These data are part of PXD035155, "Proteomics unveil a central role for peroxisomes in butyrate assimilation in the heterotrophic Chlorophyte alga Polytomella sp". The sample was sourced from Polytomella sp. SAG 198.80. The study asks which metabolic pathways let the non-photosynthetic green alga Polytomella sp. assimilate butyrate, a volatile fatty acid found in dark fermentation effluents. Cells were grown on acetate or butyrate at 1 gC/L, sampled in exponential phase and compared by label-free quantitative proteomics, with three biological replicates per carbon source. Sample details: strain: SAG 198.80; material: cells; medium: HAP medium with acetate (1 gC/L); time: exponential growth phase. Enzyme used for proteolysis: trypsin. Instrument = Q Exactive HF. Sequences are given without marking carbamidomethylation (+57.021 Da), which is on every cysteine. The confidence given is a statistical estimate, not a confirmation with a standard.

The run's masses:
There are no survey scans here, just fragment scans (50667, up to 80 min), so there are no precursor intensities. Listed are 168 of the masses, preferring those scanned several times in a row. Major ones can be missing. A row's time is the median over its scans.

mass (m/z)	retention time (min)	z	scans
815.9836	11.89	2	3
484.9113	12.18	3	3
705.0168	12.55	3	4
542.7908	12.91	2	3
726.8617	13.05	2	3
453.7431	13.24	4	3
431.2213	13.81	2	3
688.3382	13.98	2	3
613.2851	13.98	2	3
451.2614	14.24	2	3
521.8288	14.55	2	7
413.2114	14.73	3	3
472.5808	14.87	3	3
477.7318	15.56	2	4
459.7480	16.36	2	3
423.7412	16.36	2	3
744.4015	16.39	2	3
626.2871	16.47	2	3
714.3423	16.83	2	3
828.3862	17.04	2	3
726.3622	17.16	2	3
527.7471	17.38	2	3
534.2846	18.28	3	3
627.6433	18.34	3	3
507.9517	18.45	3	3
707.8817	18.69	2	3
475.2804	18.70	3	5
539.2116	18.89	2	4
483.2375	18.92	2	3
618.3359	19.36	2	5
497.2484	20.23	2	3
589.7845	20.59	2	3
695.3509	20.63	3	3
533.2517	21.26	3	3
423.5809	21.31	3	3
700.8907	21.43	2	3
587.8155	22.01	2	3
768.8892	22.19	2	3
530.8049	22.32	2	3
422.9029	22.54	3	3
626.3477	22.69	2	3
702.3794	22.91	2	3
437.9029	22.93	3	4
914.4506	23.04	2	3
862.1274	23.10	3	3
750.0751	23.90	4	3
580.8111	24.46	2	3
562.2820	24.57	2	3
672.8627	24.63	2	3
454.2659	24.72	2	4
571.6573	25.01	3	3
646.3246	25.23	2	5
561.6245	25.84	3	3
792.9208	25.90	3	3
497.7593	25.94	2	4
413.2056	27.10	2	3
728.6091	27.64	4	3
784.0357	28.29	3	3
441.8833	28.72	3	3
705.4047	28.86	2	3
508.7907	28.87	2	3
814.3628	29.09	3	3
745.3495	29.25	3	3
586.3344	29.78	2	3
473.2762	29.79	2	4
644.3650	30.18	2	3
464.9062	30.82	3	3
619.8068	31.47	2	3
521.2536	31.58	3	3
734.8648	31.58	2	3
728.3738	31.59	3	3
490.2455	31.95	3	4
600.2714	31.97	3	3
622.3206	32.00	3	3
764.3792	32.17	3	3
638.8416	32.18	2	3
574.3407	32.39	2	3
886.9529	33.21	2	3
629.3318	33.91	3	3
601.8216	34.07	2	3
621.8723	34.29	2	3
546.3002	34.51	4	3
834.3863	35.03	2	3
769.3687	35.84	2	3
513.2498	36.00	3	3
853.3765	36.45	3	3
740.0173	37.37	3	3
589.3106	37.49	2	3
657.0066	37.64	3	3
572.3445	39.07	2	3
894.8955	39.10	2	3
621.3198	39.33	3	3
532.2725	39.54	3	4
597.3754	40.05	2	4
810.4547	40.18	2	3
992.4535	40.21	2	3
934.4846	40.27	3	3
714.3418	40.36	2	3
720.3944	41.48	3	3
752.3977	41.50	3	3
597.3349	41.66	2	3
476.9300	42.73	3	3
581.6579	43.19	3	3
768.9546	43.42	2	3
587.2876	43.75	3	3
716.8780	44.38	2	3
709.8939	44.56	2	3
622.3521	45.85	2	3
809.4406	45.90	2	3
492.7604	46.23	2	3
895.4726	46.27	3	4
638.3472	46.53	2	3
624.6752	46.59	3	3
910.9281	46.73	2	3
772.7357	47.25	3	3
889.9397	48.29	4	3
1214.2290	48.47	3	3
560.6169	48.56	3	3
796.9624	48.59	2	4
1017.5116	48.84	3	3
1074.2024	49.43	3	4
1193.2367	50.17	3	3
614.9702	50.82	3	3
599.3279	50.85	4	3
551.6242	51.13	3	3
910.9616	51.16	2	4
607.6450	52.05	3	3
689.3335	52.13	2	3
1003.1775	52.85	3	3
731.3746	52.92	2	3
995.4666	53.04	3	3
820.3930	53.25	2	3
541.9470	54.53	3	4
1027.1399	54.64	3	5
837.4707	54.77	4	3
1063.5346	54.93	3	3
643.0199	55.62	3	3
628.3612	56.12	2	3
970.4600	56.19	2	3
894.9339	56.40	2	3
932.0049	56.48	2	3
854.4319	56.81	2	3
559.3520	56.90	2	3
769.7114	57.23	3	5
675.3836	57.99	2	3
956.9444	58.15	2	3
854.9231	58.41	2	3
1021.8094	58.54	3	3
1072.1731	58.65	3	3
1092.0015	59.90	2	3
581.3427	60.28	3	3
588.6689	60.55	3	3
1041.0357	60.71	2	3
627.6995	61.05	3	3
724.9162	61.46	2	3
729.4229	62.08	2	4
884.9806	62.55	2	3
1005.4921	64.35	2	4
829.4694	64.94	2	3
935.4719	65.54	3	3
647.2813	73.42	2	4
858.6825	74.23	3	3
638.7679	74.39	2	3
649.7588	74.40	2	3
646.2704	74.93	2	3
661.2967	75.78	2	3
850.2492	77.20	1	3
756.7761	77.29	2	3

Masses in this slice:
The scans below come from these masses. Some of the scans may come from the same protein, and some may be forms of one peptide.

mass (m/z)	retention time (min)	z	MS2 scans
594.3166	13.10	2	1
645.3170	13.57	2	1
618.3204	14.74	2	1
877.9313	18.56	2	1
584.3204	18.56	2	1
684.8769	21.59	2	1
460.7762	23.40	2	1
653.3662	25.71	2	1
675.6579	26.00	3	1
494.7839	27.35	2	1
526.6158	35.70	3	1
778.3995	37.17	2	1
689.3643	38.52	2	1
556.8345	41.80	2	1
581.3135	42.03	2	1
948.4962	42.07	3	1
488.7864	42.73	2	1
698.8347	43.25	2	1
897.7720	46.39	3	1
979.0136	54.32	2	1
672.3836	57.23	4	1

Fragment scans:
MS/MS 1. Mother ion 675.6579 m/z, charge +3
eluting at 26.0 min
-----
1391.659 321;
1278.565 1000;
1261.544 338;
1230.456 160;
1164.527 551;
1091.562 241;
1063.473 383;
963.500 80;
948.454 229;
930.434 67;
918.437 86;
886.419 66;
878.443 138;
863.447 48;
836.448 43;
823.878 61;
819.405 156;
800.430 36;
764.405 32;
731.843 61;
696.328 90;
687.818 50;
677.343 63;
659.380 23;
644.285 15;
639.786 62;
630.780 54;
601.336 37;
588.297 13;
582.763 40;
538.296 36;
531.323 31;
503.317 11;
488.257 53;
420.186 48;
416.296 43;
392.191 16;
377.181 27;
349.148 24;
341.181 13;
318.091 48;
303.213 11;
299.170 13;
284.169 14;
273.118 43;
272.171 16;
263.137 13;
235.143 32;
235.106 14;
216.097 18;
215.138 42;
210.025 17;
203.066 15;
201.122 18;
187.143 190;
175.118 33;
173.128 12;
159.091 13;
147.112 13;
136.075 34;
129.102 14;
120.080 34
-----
Rank 1: TIFSNALNTDECQDLKR (near certain, 99%)
From: Uncharacterized protein (PPAR00522_LOCUS17192, A0A7S0VAJ5, Polytomella parva)
Peak identities: 175.118: y(1) +R | 303.213: y(2) +K | 416.296: y(3) +L | 531.323: y(4) +D | 659.380: y(5) +Q | 819.405: y(6) +C | 948.454: y(7) +E | 1063.473: y(8) +D | 1164.527: y(9) +T | 582.763: y(9)(2+) | 1278.565: y(10) +N | 639.786: y(10)(2+) | 1391.659: y(11) +L | 696.328: y(11)(2+) | 731.843: y(12)(2+) +A | 215.138: b(2) +TI | 930.434: y(7)-H2O | 1261.544: y(10)-NH3 | 630.780: y(10)-H2O(2+) | 687.818: y(11)-NH3(2+) | 823.878: y(14)-NH3(2+) | 187.143: a(2) | 216.097: internal-NT | 235.106: internal-FS | 273.118: internal-SNA | 299.170: internal-NAL | 349.148: internal-FSN | 420.186: internal-FSNA | 120.080: imm. F

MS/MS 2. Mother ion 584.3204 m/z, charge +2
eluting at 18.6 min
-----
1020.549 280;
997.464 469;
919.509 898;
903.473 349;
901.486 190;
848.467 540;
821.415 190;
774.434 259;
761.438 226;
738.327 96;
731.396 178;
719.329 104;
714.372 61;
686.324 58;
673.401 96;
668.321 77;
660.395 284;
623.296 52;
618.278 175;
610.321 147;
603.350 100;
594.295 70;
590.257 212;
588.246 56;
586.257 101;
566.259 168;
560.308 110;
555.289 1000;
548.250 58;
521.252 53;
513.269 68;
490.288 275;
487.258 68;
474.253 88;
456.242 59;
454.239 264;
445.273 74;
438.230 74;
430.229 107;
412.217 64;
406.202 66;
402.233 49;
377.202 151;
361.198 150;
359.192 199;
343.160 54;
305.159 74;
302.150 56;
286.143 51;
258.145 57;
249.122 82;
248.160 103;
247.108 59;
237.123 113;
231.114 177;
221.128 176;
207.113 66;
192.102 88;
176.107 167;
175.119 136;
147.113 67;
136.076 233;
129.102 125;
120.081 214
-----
Rank 1: FTASTGIIETK (near certain, 99%)
From: Uncharacterized protein (PPAR00522_LOCUS1231, A0A7S0UJZ4, Polytomella parva)
Peak identities: 147.113: y(1) +K | 248.160: y(2) +T | 377.202: y(3) +E | 490.288: y(4) +I | 660.395: y(6) +GI | 761.438: y(7) +T | 848.467: y(8) +S | 919.509: y(9) +A | 1020.549: y(10) +T | 249.122: b(2) +FT | 129.102: y(1)-H2O | 359.192: y(3)-H2O | 231.114: b(2)-H2O | 302.150: b(3)-H2O | 221.128: a(2) | 120.081: imm. F

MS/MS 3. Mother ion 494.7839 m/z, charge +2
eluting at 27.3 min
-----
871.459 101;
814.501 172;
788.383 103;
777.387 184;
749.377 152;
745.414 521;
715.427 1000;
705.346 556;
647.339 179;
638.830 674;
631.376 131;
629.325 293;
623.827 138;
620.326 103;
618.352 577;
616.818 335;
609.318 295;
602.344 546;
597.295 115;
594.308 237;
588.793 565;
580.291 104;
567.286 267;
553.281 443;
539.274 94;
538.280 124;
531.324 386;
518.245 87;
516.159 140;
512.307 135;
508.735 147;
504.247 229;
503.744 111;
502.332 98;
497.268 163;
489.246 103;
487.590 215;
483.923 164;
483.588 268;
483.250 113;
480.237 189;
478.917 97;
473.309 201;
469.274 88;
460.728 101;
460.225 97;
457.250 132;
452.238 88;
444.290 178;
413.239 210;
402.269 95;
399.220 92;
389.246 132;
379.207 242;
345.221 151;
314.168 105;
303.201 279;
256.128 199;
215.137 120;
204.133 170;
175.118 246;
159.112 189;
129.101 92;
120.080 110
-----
Rank 1: SSVLEAVVGK (near certain, 99%)
From: Uncharacterized protein (PPAR00522_LOCUS17192, A0A7S0VAJ5, Polytomella parva)
Peak identities: 204.133: y(2) +GK | 303.201: y(3) +V | 402.269: y(4) +V | 473.309: y(5) +A | 602.344: y(6) +E | 715.427: y(7) +L | 814.501: y(8) +V | 129.101: y(1)-H2O | 256.128: b(3)-H2O

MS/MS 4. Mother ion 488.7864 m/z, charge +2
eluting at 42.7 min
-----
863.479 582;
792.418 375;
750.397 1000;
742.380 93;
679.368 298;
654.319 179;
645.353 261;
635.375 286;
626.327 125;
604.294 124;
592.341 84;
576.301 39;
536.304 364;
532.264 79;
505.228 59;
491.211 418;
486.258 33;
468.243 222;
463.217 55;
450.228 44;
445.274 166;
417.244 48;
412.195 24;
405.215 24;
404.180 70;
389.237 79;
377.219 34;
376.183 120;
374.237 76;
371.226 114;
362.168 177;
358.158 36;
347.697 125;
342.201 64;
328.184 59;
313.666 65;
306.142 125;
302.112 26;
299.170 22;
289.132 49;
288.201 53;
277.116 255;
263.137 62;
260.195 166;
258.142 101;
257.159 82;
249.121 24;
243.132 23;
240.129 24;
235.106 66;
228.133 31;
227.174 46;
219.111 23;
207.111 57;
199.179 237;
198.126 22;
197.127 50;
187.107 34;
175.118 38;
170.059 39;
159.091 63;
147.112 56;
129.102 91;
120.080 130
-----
Rank 1: ILDVFEIK (near certain, 99%)
From: Uncharacterized protein (PPAR00522_LOCUS17192, A0A7S0VAJ5, Polytomella parva)
Peak identities: 147.112: y(1) +K | 260.195: y(2) +I | 389.237: y(3) +E | 536.304: y(4) +F | 635.375: y(5) +V | 750.397: y(6) +D | 863.479: y(7) +L | 227.174: b(2) +IL | 342.201: b(3) +D | 129.102: y(1)-H2O | 371.226: y(3)-H2O | 199.179: a(2) | 328.184: internal-LDV | 362.168: internal-DVF | 376.183: internal-VFE | 491.211: internal-DVFE | 120.080: imm. F

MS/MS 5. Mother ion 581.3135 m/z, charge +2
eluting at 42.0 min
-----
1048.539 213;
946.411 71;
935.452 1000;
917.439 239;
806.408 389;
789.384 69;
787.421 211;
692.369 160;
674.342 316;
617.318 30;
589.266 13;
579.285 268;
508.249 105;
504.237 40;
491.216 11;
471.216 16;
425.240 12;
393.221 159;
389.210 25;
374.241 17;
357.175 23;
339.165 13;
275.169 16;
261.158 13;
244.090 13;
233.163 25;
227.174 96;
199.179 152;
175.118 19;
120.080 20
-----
Rank 1: LLENLADAFR (likely, 75%)
Peak identities: 175.118: y(1) +R | 393.221: y(3) +AF | 508.249: y(4) +D | 579.285: y(5) +A | 692.369: y(6) +L | 806.408: y(7) +N | 935.452: y(8) +E | 1048.539: y(9) +L | 227.174: b(2) +LL | 491.216: y(4)-NH3 | 789.384: y(7)-NH3 | 917.439: y(8)-H2O | 199.179: a(2) | 244.090: internal-EN | 339.165: internal-LEN-H2O | 357.175: internal-LEN | 120.080: imm. F

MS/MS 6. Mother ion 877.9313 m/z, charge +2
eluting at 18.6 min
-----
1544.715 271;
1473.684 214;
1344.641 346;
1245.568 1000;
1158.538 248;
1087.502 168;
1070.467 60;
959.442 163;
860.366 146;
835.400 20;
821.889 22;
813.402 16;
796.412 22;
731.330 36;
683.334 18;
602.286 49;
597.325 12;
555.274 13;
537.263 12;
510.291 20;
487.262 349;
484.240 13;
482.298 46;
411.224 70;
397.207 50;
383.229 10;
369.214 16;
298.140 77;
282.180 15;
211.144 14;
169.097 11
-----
Rank 1: LPAEVSAQVEEDPTGGR (near certain, 99%)
From: RSE1/DDB1/CPSF1 C-terminal domain-containing protein (PPAR00522_LOCUS7820, A0A7S0UTG2, Polytomella parva)
Peak identities: 487.262: y(5) | 602.286: y(6) +D | 731.330: y(7) +E | 860.366: y(8) +E | 959.442: y(9) +V | 1087.502: y(10) +Q | 1158.538: y(11) +A | 1245.568: y(12) +S | 1344.641: y(13) +V | 1473.684: y(14) +E | 1544.715: y(15) +A | 211.144: b(2) +LP | 282.180: b(3) +A | 411.224: b(4) +E | 510.291: b(5) +V | 597.325: b(6) +S | 796.412: b(8) +AQ | 1070.467: y(10)-NH3 | 383.229: a(4) | 482.298: a(5) | 169.097: internal-PA | 298.140: internal-PAE | 397.207: internal-PAEV | 484.240: internal-PAEVS | 555.274: internal-PAEVSA

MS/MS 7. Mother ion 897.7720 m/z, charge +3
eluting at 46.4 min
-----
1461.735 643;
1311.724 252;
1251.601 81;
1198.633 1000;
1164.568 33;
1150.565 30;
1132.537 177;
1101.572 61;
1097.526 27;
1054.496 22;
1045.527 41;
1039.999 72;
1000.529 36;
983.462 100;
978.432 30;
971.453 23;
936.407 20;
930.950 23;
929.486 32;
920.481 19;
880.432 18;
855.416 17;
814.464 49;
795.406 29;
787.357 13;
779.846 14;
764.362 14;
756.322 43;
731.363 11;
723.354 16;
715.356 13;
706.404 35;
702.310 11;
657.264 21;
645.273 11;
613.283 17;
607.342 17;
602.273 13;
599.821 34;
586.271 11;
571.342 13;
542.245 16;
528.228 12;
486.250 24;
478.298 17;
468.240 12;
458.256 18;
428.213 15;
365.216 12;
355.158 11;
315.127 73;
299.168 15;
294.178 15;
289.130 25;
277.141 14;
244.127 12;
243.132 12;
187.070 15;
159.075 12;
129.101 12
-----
Rank 1: DAQIGQLSECKPLSEDDVVELAFK (near certain, 99%)
From: Serine/threonine-protein phosphatase (PPAR00522_LOCUS7395, A0A7S0V0D4, Polytomella parva)
Peak identities: 294.178: y(2) +FK | 365.216: y(3) +A | 478.298: y(4) +L | 607.342: y(5) +E | 706.404: y(6) +V | 1164.568: y(10) | 1251.601: y(11) +S | 1461.735: y(13) +PL | 731.363: y(13)(2+) | 983.462: y(17)(2+) | 1039.999: y(18)(2+) +L | 1132.537: y(20)(2+) +GQ | 187.070: b(2) +DA | 315.127: b(3) +Q | 428.213: b(4) +I | 613.283: b(6) +GQ | 764.362: b(14)(2+) | 129.101: y(1)-H2O | 930.950: y(16)-H2O(2+) | 795.406: b(8)-H2O | 159.075: a(2) | 243.132: internal-EL | 289.130: internal-CK | 299.168: internal-QIG | 657.264: internal-PLSEDD

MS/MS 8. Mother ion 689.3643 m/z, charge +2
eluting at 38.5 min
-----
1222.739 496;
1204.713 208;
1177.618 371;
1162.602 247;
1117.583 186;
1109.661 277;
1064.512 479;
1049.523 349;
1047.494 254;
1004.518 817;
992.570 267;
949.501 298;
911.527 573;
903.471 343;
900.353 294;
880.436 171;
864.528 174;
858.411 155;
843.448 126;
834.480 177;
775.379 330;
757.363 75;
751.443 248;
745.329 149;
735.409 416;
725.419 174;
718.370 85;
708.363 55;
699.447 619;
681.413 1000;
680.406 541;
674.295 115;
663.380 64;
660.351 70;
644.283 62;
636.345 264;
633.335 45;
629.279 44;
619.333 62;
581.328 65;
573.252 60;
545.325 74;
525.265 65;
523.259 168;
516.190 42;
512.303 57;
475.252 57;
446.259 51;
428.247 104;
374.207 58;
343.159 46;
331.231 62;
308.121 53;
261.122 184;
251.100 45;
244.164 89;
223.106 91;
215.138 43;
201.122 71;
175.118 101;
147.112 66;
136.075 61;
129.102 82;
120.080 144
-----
Rank 1: (ac)-AFLTKDDVDALK (near certain, 99%)
From: CAP-Gly domain-containing protein (PPAR00522_LOCUS8085, A0A7S0UTP4, Polytomella parva)
Peak identities: 147.112: y(1) +K | 331.231: y(3) +AL | 446.259: y(4) +D | 545.325: y(5) +V | 660.351: y(6) +D | 775.379: y(7) +D | 903.471: y(8) +K | 1004.518: y(9) +T | 261.122: b(2) +(ac)-AF | 374.207: b(3) +L | 475.252: b(4) +T | 718.370: b(6) +KD | 1047.494: b(9) +DVD | 129.102: y(1)-H2O | 428.247: y(4)-H2O | 757.363: y(7)-H2O | 120.080: imm. F

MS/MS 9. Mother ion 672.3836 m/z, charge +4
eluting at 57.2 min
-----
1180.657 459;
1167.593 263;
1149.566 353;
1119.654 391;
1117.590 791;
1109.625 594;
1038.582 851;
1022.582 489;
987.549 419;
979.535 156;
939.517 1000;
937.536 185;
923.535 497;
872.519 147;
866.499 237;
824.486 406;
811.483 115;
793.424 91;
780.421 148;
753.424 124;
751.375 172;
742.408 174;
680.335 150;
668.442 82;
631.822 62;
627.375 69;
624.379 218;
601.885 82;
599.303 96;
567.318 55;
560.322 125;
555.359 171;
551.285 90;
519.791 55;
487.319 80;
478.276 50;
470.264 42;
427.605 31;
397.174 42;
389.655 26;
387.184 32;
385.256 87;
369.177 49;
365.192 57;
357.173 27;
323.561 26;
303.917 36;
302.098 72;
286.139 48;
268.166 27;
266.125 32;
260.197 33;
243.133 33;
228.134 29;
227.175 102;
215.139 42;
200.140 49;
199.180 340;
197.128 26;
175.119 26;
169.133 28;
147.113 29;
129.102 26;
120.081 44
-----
Rank 1: LIEDGLALLRDPSLAAVDTVHQVLK (very likely, 90%)
From: Uncharacterized protein (PPAR00522_LOCUS17192, A0A7S0VAJ5, Polytomella parva)
Peak identities: 147.113: y(1) +K | 260.197: y(2) +L | 487.319: y(4) +QV | 624.379: y(5) +H | 824.486: y(7) +TV | 939.517: y(8) +D | 470.264: y(8)(2+) | 1038.582: y(9) +V | 519.791: y(9)(2+) | 1109.625: y(10) +A | 1180.657: y(11) +A | 227.175: b(2) +LI | 129.102: y(1)-H2O | 979.535: y(18)-NH3(2+) | 199.180: a(2) | 286.139: internal-DGL | 302.098: internal-EDG | 357.173: internal-DGLA | 365.192: internal-VHQ | 387.184: internal-AVDT | 478.276: internal-HQVL

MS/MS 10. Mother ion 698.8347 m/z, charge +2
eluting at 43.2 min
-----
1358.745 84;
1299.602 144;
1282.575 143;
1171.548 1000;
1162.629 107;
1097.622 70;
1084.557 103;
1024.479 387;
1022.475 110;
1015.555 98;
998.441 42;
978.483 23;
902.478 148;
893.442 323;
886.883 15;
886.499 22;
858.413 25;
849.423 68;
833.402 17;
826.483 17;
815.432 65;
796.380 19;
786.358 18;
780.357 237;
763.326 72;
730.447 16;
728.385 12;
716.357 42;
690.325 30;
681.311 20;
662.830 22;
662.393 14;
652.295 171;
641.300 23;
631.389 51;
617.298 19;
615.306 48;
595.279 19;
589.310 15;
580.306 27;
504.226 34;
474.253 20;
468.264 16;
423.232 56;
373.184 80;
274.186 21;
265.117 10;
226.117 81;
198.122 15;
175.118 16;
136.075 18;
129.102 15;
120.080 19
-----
Rank 1: PQFMLQGGDFTR (near certain, 99%)
From: Peptidyl-prolyl cis-trans isomerase (PPAR00522_LOCUS21053, A0A7S0VMG7, Polytomella parva)
Peak identities: 175.118: y(1) +R | 423.232: y(3) +FT | 595.279: y(5) +GD | 652.295: y(6) +G | 780.357: y(7) +Q | 893.442: y(8) +L | 1024.479: y(9) +M | 1171.548: y(10) +F | 1299.602: y(11) +Q | 226.117: b(2) +PQ | 373.184: b(3) +F | 504.226: b(4) +M | 763.326: y(7)-NH3 | 1282.575: y(11)-NH3 | 641.300: y(11)-H2O(2+) | 198.122: a(2) | 690.325: precursor-NH3(2+) | 120.080: imm. F

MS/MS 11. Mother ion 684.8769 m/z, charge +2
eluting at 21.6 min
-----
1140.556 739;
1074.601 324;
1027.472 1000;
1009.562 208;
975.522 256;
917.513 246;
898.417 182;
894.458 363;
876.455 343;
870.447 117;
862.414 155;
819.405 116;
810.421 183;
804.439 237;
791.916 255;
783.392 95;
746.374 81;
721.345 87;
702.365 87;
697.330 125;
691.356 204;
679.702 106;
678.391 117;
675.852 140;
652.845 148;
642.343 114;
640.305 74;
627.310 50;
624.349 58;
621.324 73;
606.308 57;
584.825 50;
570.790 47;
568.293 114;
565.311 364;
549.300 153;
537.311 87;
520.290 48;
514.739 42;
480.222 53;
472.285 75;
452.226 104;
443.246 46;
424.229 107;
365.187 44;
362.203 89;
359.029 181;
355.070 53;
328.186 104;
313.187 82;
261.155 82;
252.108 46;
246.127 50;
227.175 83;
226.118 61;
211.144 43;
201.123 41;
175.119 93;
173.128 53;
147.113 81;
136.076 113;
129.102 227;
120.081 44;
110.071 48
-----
Rank 1: LSNHLISEITNK (near certain, 99%)
From: Uncharacterized protein (PPAR00522_LOCUS17192, A0A7S0VAJ5, Polytomella parva)
Peak identities: 147.113: y(1) +K | 261.155: y(2) +N | 362.203: y(3) +T | 691.356: y(6) +SEI | 804.439: y(7) +I | 917.513: y(8) +L | 584.825: y(10)(2+) +NH | 201.123: b(2) +LS | 452.226: b(4) +NH | 565.311: b(5) +L | 678.391: b(6) +I | 894.458: b(8) +SE | 129.102: y(1)-H2O | 876.455: b(8)-H2O | 173.128: a(2) | 424.229: a(4) | 537.311: a(5) | 443.246: internal-LISE | 110.071: imm. H

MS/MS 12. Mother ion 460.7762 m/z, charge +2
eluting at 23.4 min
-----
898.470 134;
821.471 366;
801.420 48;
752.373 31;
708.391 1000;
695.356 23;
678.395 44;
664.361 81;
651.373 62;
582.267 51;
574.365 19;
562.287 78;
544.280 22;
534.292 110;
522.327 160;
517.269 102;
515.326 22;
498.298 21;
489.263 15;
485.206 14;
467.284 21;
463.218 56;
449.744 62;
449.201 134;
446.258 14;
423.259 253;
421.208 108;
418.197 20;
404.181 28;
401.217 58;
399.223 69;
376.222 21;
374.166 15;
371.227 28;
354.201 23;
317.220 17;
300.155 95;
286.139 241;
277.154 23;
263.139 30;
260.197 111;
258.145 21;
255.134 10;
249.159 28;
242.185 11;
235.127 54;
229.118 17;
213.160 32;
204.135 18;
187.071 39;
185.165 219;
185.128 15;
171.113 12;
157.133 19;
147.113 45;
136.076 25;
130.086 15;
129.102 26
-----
Rank 1: VIYTSPLK (toss-up, 45%)
From: Uncharacterized protein (PPAR00522_LOCUS14243, A0A7S0V7T3, Polytomella parva), if the peptide is right
Peak identities: 147.113: y(1) +K | 260.197: y(2) +L | 708.391: y(6) | 821.471: y(7) +I | 213.160: b(2) +VI | 376.222: b(3) +Y | 129.102: y(1)-H2O | 130.086: y(1)-NH3 | 242.185: y(2)-H2O | 185.165: a(2) | 249.159: internal-IY-CO | 277.154: internal-IY | 286.139: internal-TSP | 399.223: internal-TSPL | 449.201: internal-YTSP | 136.076: imm. Y
Further peaks fit a co-eluting peptide: LAEVAPHFAEIGK (3+, m/z 461.25): 185.128: b(2) | 204.135: y(2) | 317.220: y(3) | 446.258: y(4) | 664.361: y(6) | 801.420: y(7)

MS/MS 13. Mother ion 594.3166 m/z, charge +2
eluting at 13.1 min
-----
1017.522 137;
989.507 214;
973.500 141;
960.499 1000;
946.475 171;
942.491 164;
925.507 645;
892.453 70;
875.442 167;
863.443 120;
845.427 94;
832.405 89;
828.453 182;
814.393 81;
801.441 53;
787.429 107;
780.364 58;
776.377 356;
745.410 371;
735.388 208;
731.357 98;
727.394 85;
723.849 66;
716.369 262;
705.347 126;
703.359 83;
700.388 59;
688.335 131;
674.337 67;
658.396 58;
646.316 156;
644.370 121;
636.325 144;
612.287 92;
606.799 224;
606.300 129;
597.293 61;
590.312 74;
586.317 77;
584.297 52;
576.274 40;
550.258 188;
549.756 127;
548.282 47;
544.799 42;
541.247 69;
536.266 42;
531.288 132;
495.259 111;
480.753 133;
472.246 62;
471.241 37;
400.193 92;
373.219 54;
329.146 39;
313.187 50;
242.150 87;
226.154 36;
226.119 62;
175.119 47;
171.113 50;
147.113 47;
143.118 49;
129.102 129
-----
Rank 1: AVAAVADATEAAK (near certain, 99%)
From: Uncharacterized protein (PPAR00522_LOCUS14243, A0A7S0V7T3, Polytomella parva)
Peak identities: 147.113: y(1) +K | 590.312: y(6) | 705.347: y(7) +D | 776.377: y(8) +A | 875.442: y(9) +V | 946.475: y(10) +A | 1017.522: y(11) +A | 171.113: b(2) +AV | 242.150: b(3) +A | 313.187: b(4) +A | 129.102: y(1)-H2O | 143.118: a(2)

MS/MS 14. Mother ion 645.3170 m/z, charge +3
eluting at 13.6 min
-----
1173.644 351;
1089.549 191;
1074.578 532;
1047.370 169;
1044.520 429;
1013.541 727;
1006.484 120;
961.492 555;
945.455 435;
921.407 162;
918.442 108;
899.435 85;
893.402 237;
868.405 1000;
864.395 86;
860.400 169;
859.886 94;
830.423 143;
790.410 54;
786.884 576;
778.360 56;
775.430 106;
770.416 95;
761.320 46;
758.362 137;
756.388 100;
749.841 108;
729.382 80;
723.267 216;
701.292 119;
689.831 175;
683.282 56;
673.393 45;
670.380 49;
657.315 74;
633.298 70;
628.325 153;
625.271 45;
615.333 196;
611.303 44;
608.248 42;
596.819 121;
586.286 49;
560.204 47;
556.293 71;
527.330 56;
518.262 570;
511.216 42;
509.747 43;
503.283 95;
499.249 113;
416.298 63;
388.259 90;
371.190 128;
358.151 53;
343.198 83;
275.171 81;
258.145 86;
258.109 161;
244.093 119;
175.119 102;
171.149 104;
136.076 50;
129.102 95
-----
Rank 1: QITQVYGFYEECLRK (very likely, 90%)
From: Serine/threonine-protein phosphatase (PPAR00522_LOCUS7395, A0A7S0V0D4, Polytomella parva)
Peak identities: 416.298: y(3) +LRK | 499.249: y(7)(2+) | 343.198: b(3) +QIT | 790.410: b(7) | 129.102: y(1)-H2O | 136.076: imm. Y

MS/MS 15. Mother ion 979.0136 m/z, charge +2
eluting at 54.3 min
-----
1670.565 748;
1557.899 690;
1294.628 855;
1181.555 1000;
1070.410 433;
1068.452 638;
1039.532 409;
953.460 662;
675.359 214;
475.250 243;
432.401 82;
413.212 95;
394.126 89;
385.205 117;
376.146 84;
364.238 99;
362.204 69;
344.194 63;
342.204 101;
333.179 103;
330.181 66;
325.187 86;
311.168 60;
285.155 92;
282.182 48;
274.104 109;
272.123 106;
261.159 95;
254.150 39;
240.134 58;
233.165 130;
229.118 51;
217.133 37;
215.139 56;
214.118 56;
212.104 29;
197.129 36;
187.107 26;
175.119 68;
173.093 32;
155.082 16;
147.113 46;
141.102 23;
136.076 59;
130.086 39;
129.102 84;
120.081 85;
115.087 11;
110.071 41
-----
Rank 1: FLTTSLLLDYDTVAAADK (very likely, 95%)
From: RSE1/DDB1/CPSF1 C-terminal domain-containing protein (PPAR00522_LOCUS7820, A0A7S0UTG2, Polytomella parva)
Peak identities: 147.113: y(1) +K | 333.179: y(3) +AD | 475.250: y(5) +AA | 675.359: y(7) +TV | 953.460: y(9) +YD | 1181.555: y(11) +LD | 1294.628: y(12) +L | 261.159: b(2) +FL | 362.204: b(3) +T | 129.102: y(1)-H2O | 130.086: y(1)-NH3 | 344.194: b(3)-H2O | 233.165: a(2) | 197.129: internal-LT-H2O | 214.118: internal-AAA | 215.139: internal-LT | 229.118: internal-LD | 342.204: internal-LLD | 394.126: internal-DYD | 120.081: imm. F | 136.076: imm. Y

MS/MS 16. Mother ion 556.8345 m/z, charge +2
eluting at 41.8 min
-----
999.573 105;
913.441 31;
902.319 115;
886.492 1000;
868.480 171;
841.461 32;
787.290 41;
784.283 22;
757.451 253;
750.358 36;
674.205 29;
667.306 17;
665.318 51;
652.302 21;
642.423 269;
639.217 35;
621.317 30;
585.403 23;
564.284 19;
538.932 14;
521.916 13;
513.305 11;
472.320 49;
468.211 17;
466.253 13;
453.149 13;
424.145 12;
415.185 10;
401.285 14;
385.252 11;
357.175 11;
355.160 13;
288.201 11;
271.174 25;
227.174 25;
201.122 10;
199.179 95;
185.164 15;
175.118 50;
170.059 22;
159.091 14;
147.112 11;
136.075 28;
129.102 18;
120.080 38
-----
Rank 1: LIEDGLALLR (near certain, 99%)
From: Uncharacterized protein (PPAR00522_LOCUS17192, A0A7S0VAJ5, Polytomella parva)
Peak identities: 175.118: y(1) +R | 288.201: y(2) +L | 401.285: y(3) +L | 472.320: y(4) +A | 585.403: y(5) +L | 642.423: y(6) +G | 757.451: y(7) +D | 886.492: y(8) +E | 999.573: y(9) +I | 227.174: b(2) +LI | 271.174: y(2)-NH3 | 868.480: y(8)-H2O | 199.179: a(2) | 357.175: internal-DGLA

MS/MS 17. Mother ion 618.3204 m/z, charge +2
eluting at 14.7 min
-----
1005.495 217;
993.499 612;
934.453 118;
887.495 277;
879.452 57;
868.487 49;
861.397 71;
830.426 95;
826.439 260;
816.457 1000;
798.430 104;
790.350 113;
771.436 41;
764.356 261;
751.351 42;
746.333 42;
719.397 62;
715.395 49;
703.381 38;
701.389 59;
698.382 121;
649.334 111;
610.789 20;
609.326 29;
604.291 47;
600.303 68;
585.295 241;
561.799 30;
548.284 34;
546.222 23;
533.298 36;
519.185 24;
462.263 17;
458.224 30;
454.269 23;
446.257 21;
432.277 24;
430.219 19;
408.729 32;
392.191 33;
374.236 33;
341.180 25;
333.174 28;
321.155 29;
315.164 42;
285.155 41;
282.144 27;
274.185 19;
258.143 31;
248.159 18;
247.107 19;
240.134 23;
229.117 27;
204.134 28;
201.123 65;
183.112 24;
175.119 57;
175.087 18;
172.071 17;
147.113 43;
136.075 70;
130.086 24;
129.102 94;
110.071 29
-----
Rank 1: GAGYAPSVASTVR (very likely, 95%)
From: Uncharacterized protein (PPAR00522_LOCUS5727, A0A7S0UVB3, Polytomella parva)
Peak identities: 175.119: y(1) +R | 274.185: y(2) +V | 462.263: y(4) +ST | 533.298: y(5) +A | 719.397: y(7) +SV | 816.457: y(8) +P | 408.729: y(8)(2+) | 887.495: y(9) +A | 861.397: b(10) | 701.389: y(7)-H2O | 798.430: y(8)-H2O | 240.134: internal-SVA-H2O | 258.143: internal-SVA | 136.075: imm. Y

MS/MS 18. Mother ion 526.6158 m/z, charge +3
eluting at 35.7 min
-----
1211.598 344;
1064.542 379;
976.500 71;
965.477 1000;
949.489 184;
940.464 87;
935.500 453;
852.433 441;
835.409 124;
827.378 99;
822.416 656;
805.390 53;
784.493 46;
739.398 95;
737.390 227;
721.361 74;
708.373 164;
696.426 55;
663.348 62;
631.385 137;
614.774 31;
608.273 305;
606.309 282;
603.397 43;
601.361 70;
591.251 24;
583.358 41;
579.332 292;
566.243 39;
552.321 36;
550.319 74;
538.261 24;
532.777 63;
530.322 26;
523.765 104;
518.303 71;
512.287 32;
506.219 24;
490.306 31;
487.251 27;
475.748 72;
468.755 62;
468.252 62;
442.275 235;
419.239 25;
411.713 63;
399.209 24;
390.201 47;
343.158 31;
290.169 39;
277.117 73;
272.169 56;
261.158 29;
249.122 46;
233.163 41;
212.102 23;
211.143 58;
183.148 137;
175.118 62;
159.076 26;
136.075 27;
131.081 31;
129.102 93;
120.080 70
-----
Rank 1: GVPLFEINEHGLPR (near certain, 99%)
From: Uncharacterized protein (PPAR00522_LOCUS20967, A0A7S0YS80, Polytomella parva)
Peak identities: 175.118: y(1) +R | 272.169: y(2) +P | 442.275: y(4) +GL | 579.332: y(5) +H | 290.169: y(5)(2+) | 708.373: y(6) +E | 822.416: y(7) +N | 411.713: y(7)(2+) | 935.500: y(8) +I | 468.252: y(8)(2+) | 1064.542: y(9) +E | 532.777: y(9)(2+) | 1211.598: y(10) +F | 606.309: y(10)(2+) | 805.390: y(7)-NH3 | 523.765: y(9)-H2O(2+) | 129.102: a(2) | 183.148: internal-PL-CO | 211.143: internal-PL | 233.163: internal-LF-CO | 249.122: internal-FE-CO | 261.158: internal-LF | 277.117: internal-FE | 390.201: internal-LFE | 487.251: internal-PLFE | 120.080: imm. F | 468.755: y(8)(2+) isotope

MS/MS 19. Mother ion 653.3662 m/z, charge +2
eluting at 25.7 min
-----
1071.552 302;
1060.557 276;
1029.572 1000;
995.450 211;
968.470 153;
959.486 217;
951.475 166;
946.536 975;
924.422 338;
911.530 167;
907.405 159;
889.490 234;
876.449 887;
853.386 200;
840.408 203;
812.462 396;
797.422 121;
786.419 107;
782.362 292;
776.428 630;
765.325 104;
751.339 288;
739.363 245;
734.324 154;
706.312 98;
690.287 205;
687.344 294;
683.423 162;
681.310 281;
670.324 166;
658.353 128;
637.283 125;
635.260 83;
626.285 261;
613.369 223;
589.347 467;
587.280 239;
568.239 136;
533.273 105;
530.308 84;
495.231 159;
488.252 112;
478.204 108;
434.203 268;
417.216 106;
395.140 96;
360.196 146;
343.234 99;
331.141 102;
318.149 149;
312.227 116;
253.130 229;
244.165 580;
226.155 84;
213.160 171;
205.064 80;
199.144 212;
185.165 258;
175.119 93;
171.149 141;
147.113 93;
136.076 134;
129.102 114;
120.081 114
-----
Rank 1: IVM(ox)GLYGNVVPK (near certain, 99%)
From: Peptidyl-prolyl cis-trans isomerase (PPAR00522_LOCUS21053, A0A7S0VMG7, Polytomella parva)
Peak identities: 147.113: y(1) +K | 244.165: y(2) +P | 343.234: y(3) +V | 613.369: y(6) +GNV | 776.428: y(7) +Y | 946.536: y(9) +GL | 213.160: b(2) +IV | 360.196: b(3) +M(ox) | 417.216: b(4) +G | 129.102: y(1)-H2O | 226.155: y(2)-H2O | 1029.572: y(10)-CH4SO | 185.165: a(2) | 318.149: internal-M(ox)GL | 434.203: internal-YGNV | 136.076: imm. Y

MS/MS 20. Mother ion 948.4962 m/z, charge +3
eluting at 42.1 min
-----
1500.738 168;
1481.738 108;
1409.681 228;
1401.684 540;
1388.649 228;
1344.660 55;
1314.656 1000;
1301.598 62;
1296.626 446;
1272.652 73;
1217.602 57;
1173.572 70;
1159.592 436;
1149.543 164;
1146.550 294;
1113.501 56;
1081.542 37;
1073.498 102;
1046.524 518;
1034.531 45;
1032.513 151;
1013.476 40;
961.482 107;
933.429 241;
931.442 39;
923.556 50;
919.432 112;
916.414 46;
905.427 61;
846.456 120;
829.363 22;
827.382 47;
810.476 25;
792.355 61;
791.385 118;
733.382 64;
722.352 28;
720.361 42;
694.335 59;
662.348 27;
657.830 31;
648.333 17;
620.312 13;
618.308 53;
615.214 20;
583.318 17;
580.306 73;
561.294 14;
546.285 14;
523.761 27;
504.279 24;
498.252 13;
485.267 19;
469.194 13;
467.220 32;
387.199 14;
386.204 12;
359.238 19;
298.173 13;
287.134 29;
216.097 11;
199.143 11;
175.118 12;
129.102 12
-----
Rank 1: KYVQNDNAIILAVSPANADLATSDALR (near certain, 99%)
From: Uncharacterized protein (PPAR00522_LOCUS17192, A0A7S0VAJ5, Polytomella parva)
Peak identities: 175.118: y(1) +R | 359.238: y(3) +AL | 561.294: y(5) +SD | 662.348: y(6) +T | 733.382: y(7) +A | 846.456: y(8) +L | 961.482: y(9) +D | 1032.513: y(10) +A | 1146.550: y(11) +N | 1217.602: y(12) +A | 1314.656: y(13) +P | 657.830: y(13)(2+) | 1401.684: y(14) +S | 1500.738: y(15) +V | 933.429: b(8) | 467.220: b(8)(2+) | 1046.524: b(9) +I | 523.761: b(9)(2+) | 1159.592: b(10) +I | 580.306: b(10)(2+) | 1296.626: y(13)-H2O | 916.414: b(8)-NH3

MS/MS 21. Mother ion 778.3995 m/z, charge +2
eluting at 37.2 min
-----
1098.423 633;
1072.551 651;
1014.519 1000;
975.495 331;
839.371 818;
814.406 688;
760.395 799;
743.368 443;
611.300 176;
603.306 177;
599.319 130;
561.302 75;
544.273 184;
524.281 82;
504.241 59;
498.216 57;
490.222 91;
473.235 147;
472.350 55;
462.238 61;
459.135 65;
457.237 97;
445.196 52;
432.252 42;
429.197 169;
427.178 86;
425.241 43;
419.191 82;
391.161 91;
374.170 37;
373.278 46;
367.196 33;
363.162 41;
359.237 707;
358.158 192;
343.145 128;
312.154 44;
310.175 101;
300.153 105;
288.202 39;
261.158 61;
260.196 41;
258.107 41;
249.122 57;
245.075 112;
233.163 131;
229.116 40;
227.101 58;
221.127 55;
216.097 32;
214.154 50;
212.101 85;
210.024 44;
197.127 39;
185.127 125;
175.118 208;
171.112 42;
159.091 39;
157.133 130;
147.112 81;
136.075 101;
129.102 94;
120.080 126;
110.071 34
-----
Rank 1: AIDELSLAAQAYYK (near certain, 99%)
From: Uncharacterized protein (PPAR00522_LOCUS20967, A0A7S0YS80, Polytomella parva)
Peak identities: 147.112: y(1) +K | 310.175: y(2) +Y | 473.235: y(3) +Y | 544.273: y(4) +A | 743.368: y(6) +AQ | 814.406: y(7) +A | 1014.519: y(9) +SL | 185.127: b(2) +AI | 300.153: b(3) +D | 429.197: b(4) +E | 129.102: y(1)-H2O | 611.300: b(6)-H2O | 157.133: a(2) | 358.158: internal-IDE | 363.162: internal-QAY | 136.075: imm. Y

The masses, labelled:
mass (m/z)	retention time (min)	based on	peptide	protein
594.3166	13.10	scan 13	AVAAVADATEAAK	Uncharacterized protein (A0A7S0V7T3)
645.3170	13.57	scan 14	QITQVYGFYEECLRK	Serine/threonine-protein phosphatase (A0A7S0V0D4)
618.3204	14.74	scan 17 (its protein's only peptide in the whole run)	GAGYAPSVASTVR	Uncharacterized protein (A0A7S0UVB3) (rests on one peptide)
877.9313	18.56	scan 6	LPAEVSAQVEEDPTGGR	RSE1/DDB1/CPSF1 C-terminal domain-containing protein (A0A7S0UTG2)
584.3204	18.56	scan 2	FTASTGIIETK	Uncharacterized protein (A0A7S0UJZ4)
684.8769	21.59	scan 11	LSNHLISEITNK	Uncharacterized protein (A0A7S0VAJ5)
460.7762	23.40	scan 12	VIYTSPLK (only a guess)	Uncharacterized protein (A0A7S0V7T3), if the peptide is right
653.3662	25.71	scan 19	IVM(ox)GLYGNVVPK	Peptidyl-prolyl cis-trans isomerase (A0A7S0VMG7)
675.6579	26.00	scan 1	TIFSNALNTDECQDLKR	Uncharacterized protein (A0A7S0VAJ5)
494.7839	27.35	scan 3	SSVLEAVVGK	Uncharacterized protein (A0A7S0VAJ5)
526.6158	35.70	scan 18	GVPLFEINEHGLPR	Uncharacterized protein (A0A7S0YS80)
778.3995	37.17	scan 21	AIDELSLAAQAYYK	Uncharacterized protein (A0A7S0YS80)
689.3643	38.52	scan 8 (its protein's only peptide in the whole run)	(ac)-AFLTKDDVDALK	CAP-Gly domain-containing protein (A0A7S0UTP4) (rests on one peptide)
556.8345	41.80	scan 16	LIEDGLALLR	Uncharacterized protein (A0A7S0VAJ5)
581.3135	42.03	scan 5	LLENLADAFR (uncertain)	-
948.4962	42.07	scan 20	KYVQNDNAIILAVSPANADLATSDALR	Uncharacterized protein (A0A7S0VAJ5)
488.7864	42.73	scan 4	ILDVFEIK	Uncharacterized protein (A0A7S0VAJ5)
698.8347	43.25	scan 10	PQFMLQGGDFTR	Peptidyl-prolyl cis-trans isomerase (A0A7S0VMG7)
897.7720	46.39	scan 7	DAQIGQLSECKPLSEDDVVELAFK	Serine/threonine-protein phosphatase (A0A7S0V0D4)
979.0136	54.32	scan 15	FLTTSLLLDYDTVAAADK	RSE1/DDB1/CPSF1 C-terminal domain-containing protein (A0A7S0UTG2)
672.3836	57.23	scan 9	LIEDGLALLRDPSLAAVDTVHQVLK	Uncharacterized protein (A0A7S0VAJ5)

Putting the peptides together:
- Scans 1, 3, 4, 9, 11, 16 and 20: 7 peptides of Uncharacterized protein (PPAR00522_LOCUS17192, A0A7S0VAJ5, Polytomella parva). These scans cover residues 47-56, 169-195, 287-298, 360-367 and 410-451 of its 631 residues.
- Scans 6 and 15: 2 peptides of RSE1/DDB1/CPSF1 C-terminal domain-containing protein (PPAR00522_LOCUS7820, A0A7S0UTG2, Polytomella parva). These scans cover residues 541-558 and 567-583 of its 596 residues.
- Scans 7 and 14: 2 peptides of Serine/threonine-protein phosphatase (PPAR00522_LOCUS7395, A0A7S0V0D4, Polytomella parva). These scans cover residues 15-38 and 126-140 of its 315 residues.
- Scans 10 and 19: 2 peptides of Peptidyl-prolyl cis-trans isomerase (PPAR00522_LOCUS21053, A0A7S0VMG7, Polytomella parva). These scans cover residues 51-62 and 96-107 of its 204 residues.
- Scans 18 and 21: 2 peptides of Uncharacterized protein (PPAR00522_LOCUS20967, A0A7S0YS80, Polytomella parva). These scans cover residues 83-96 and 239-252 of its 331 residues.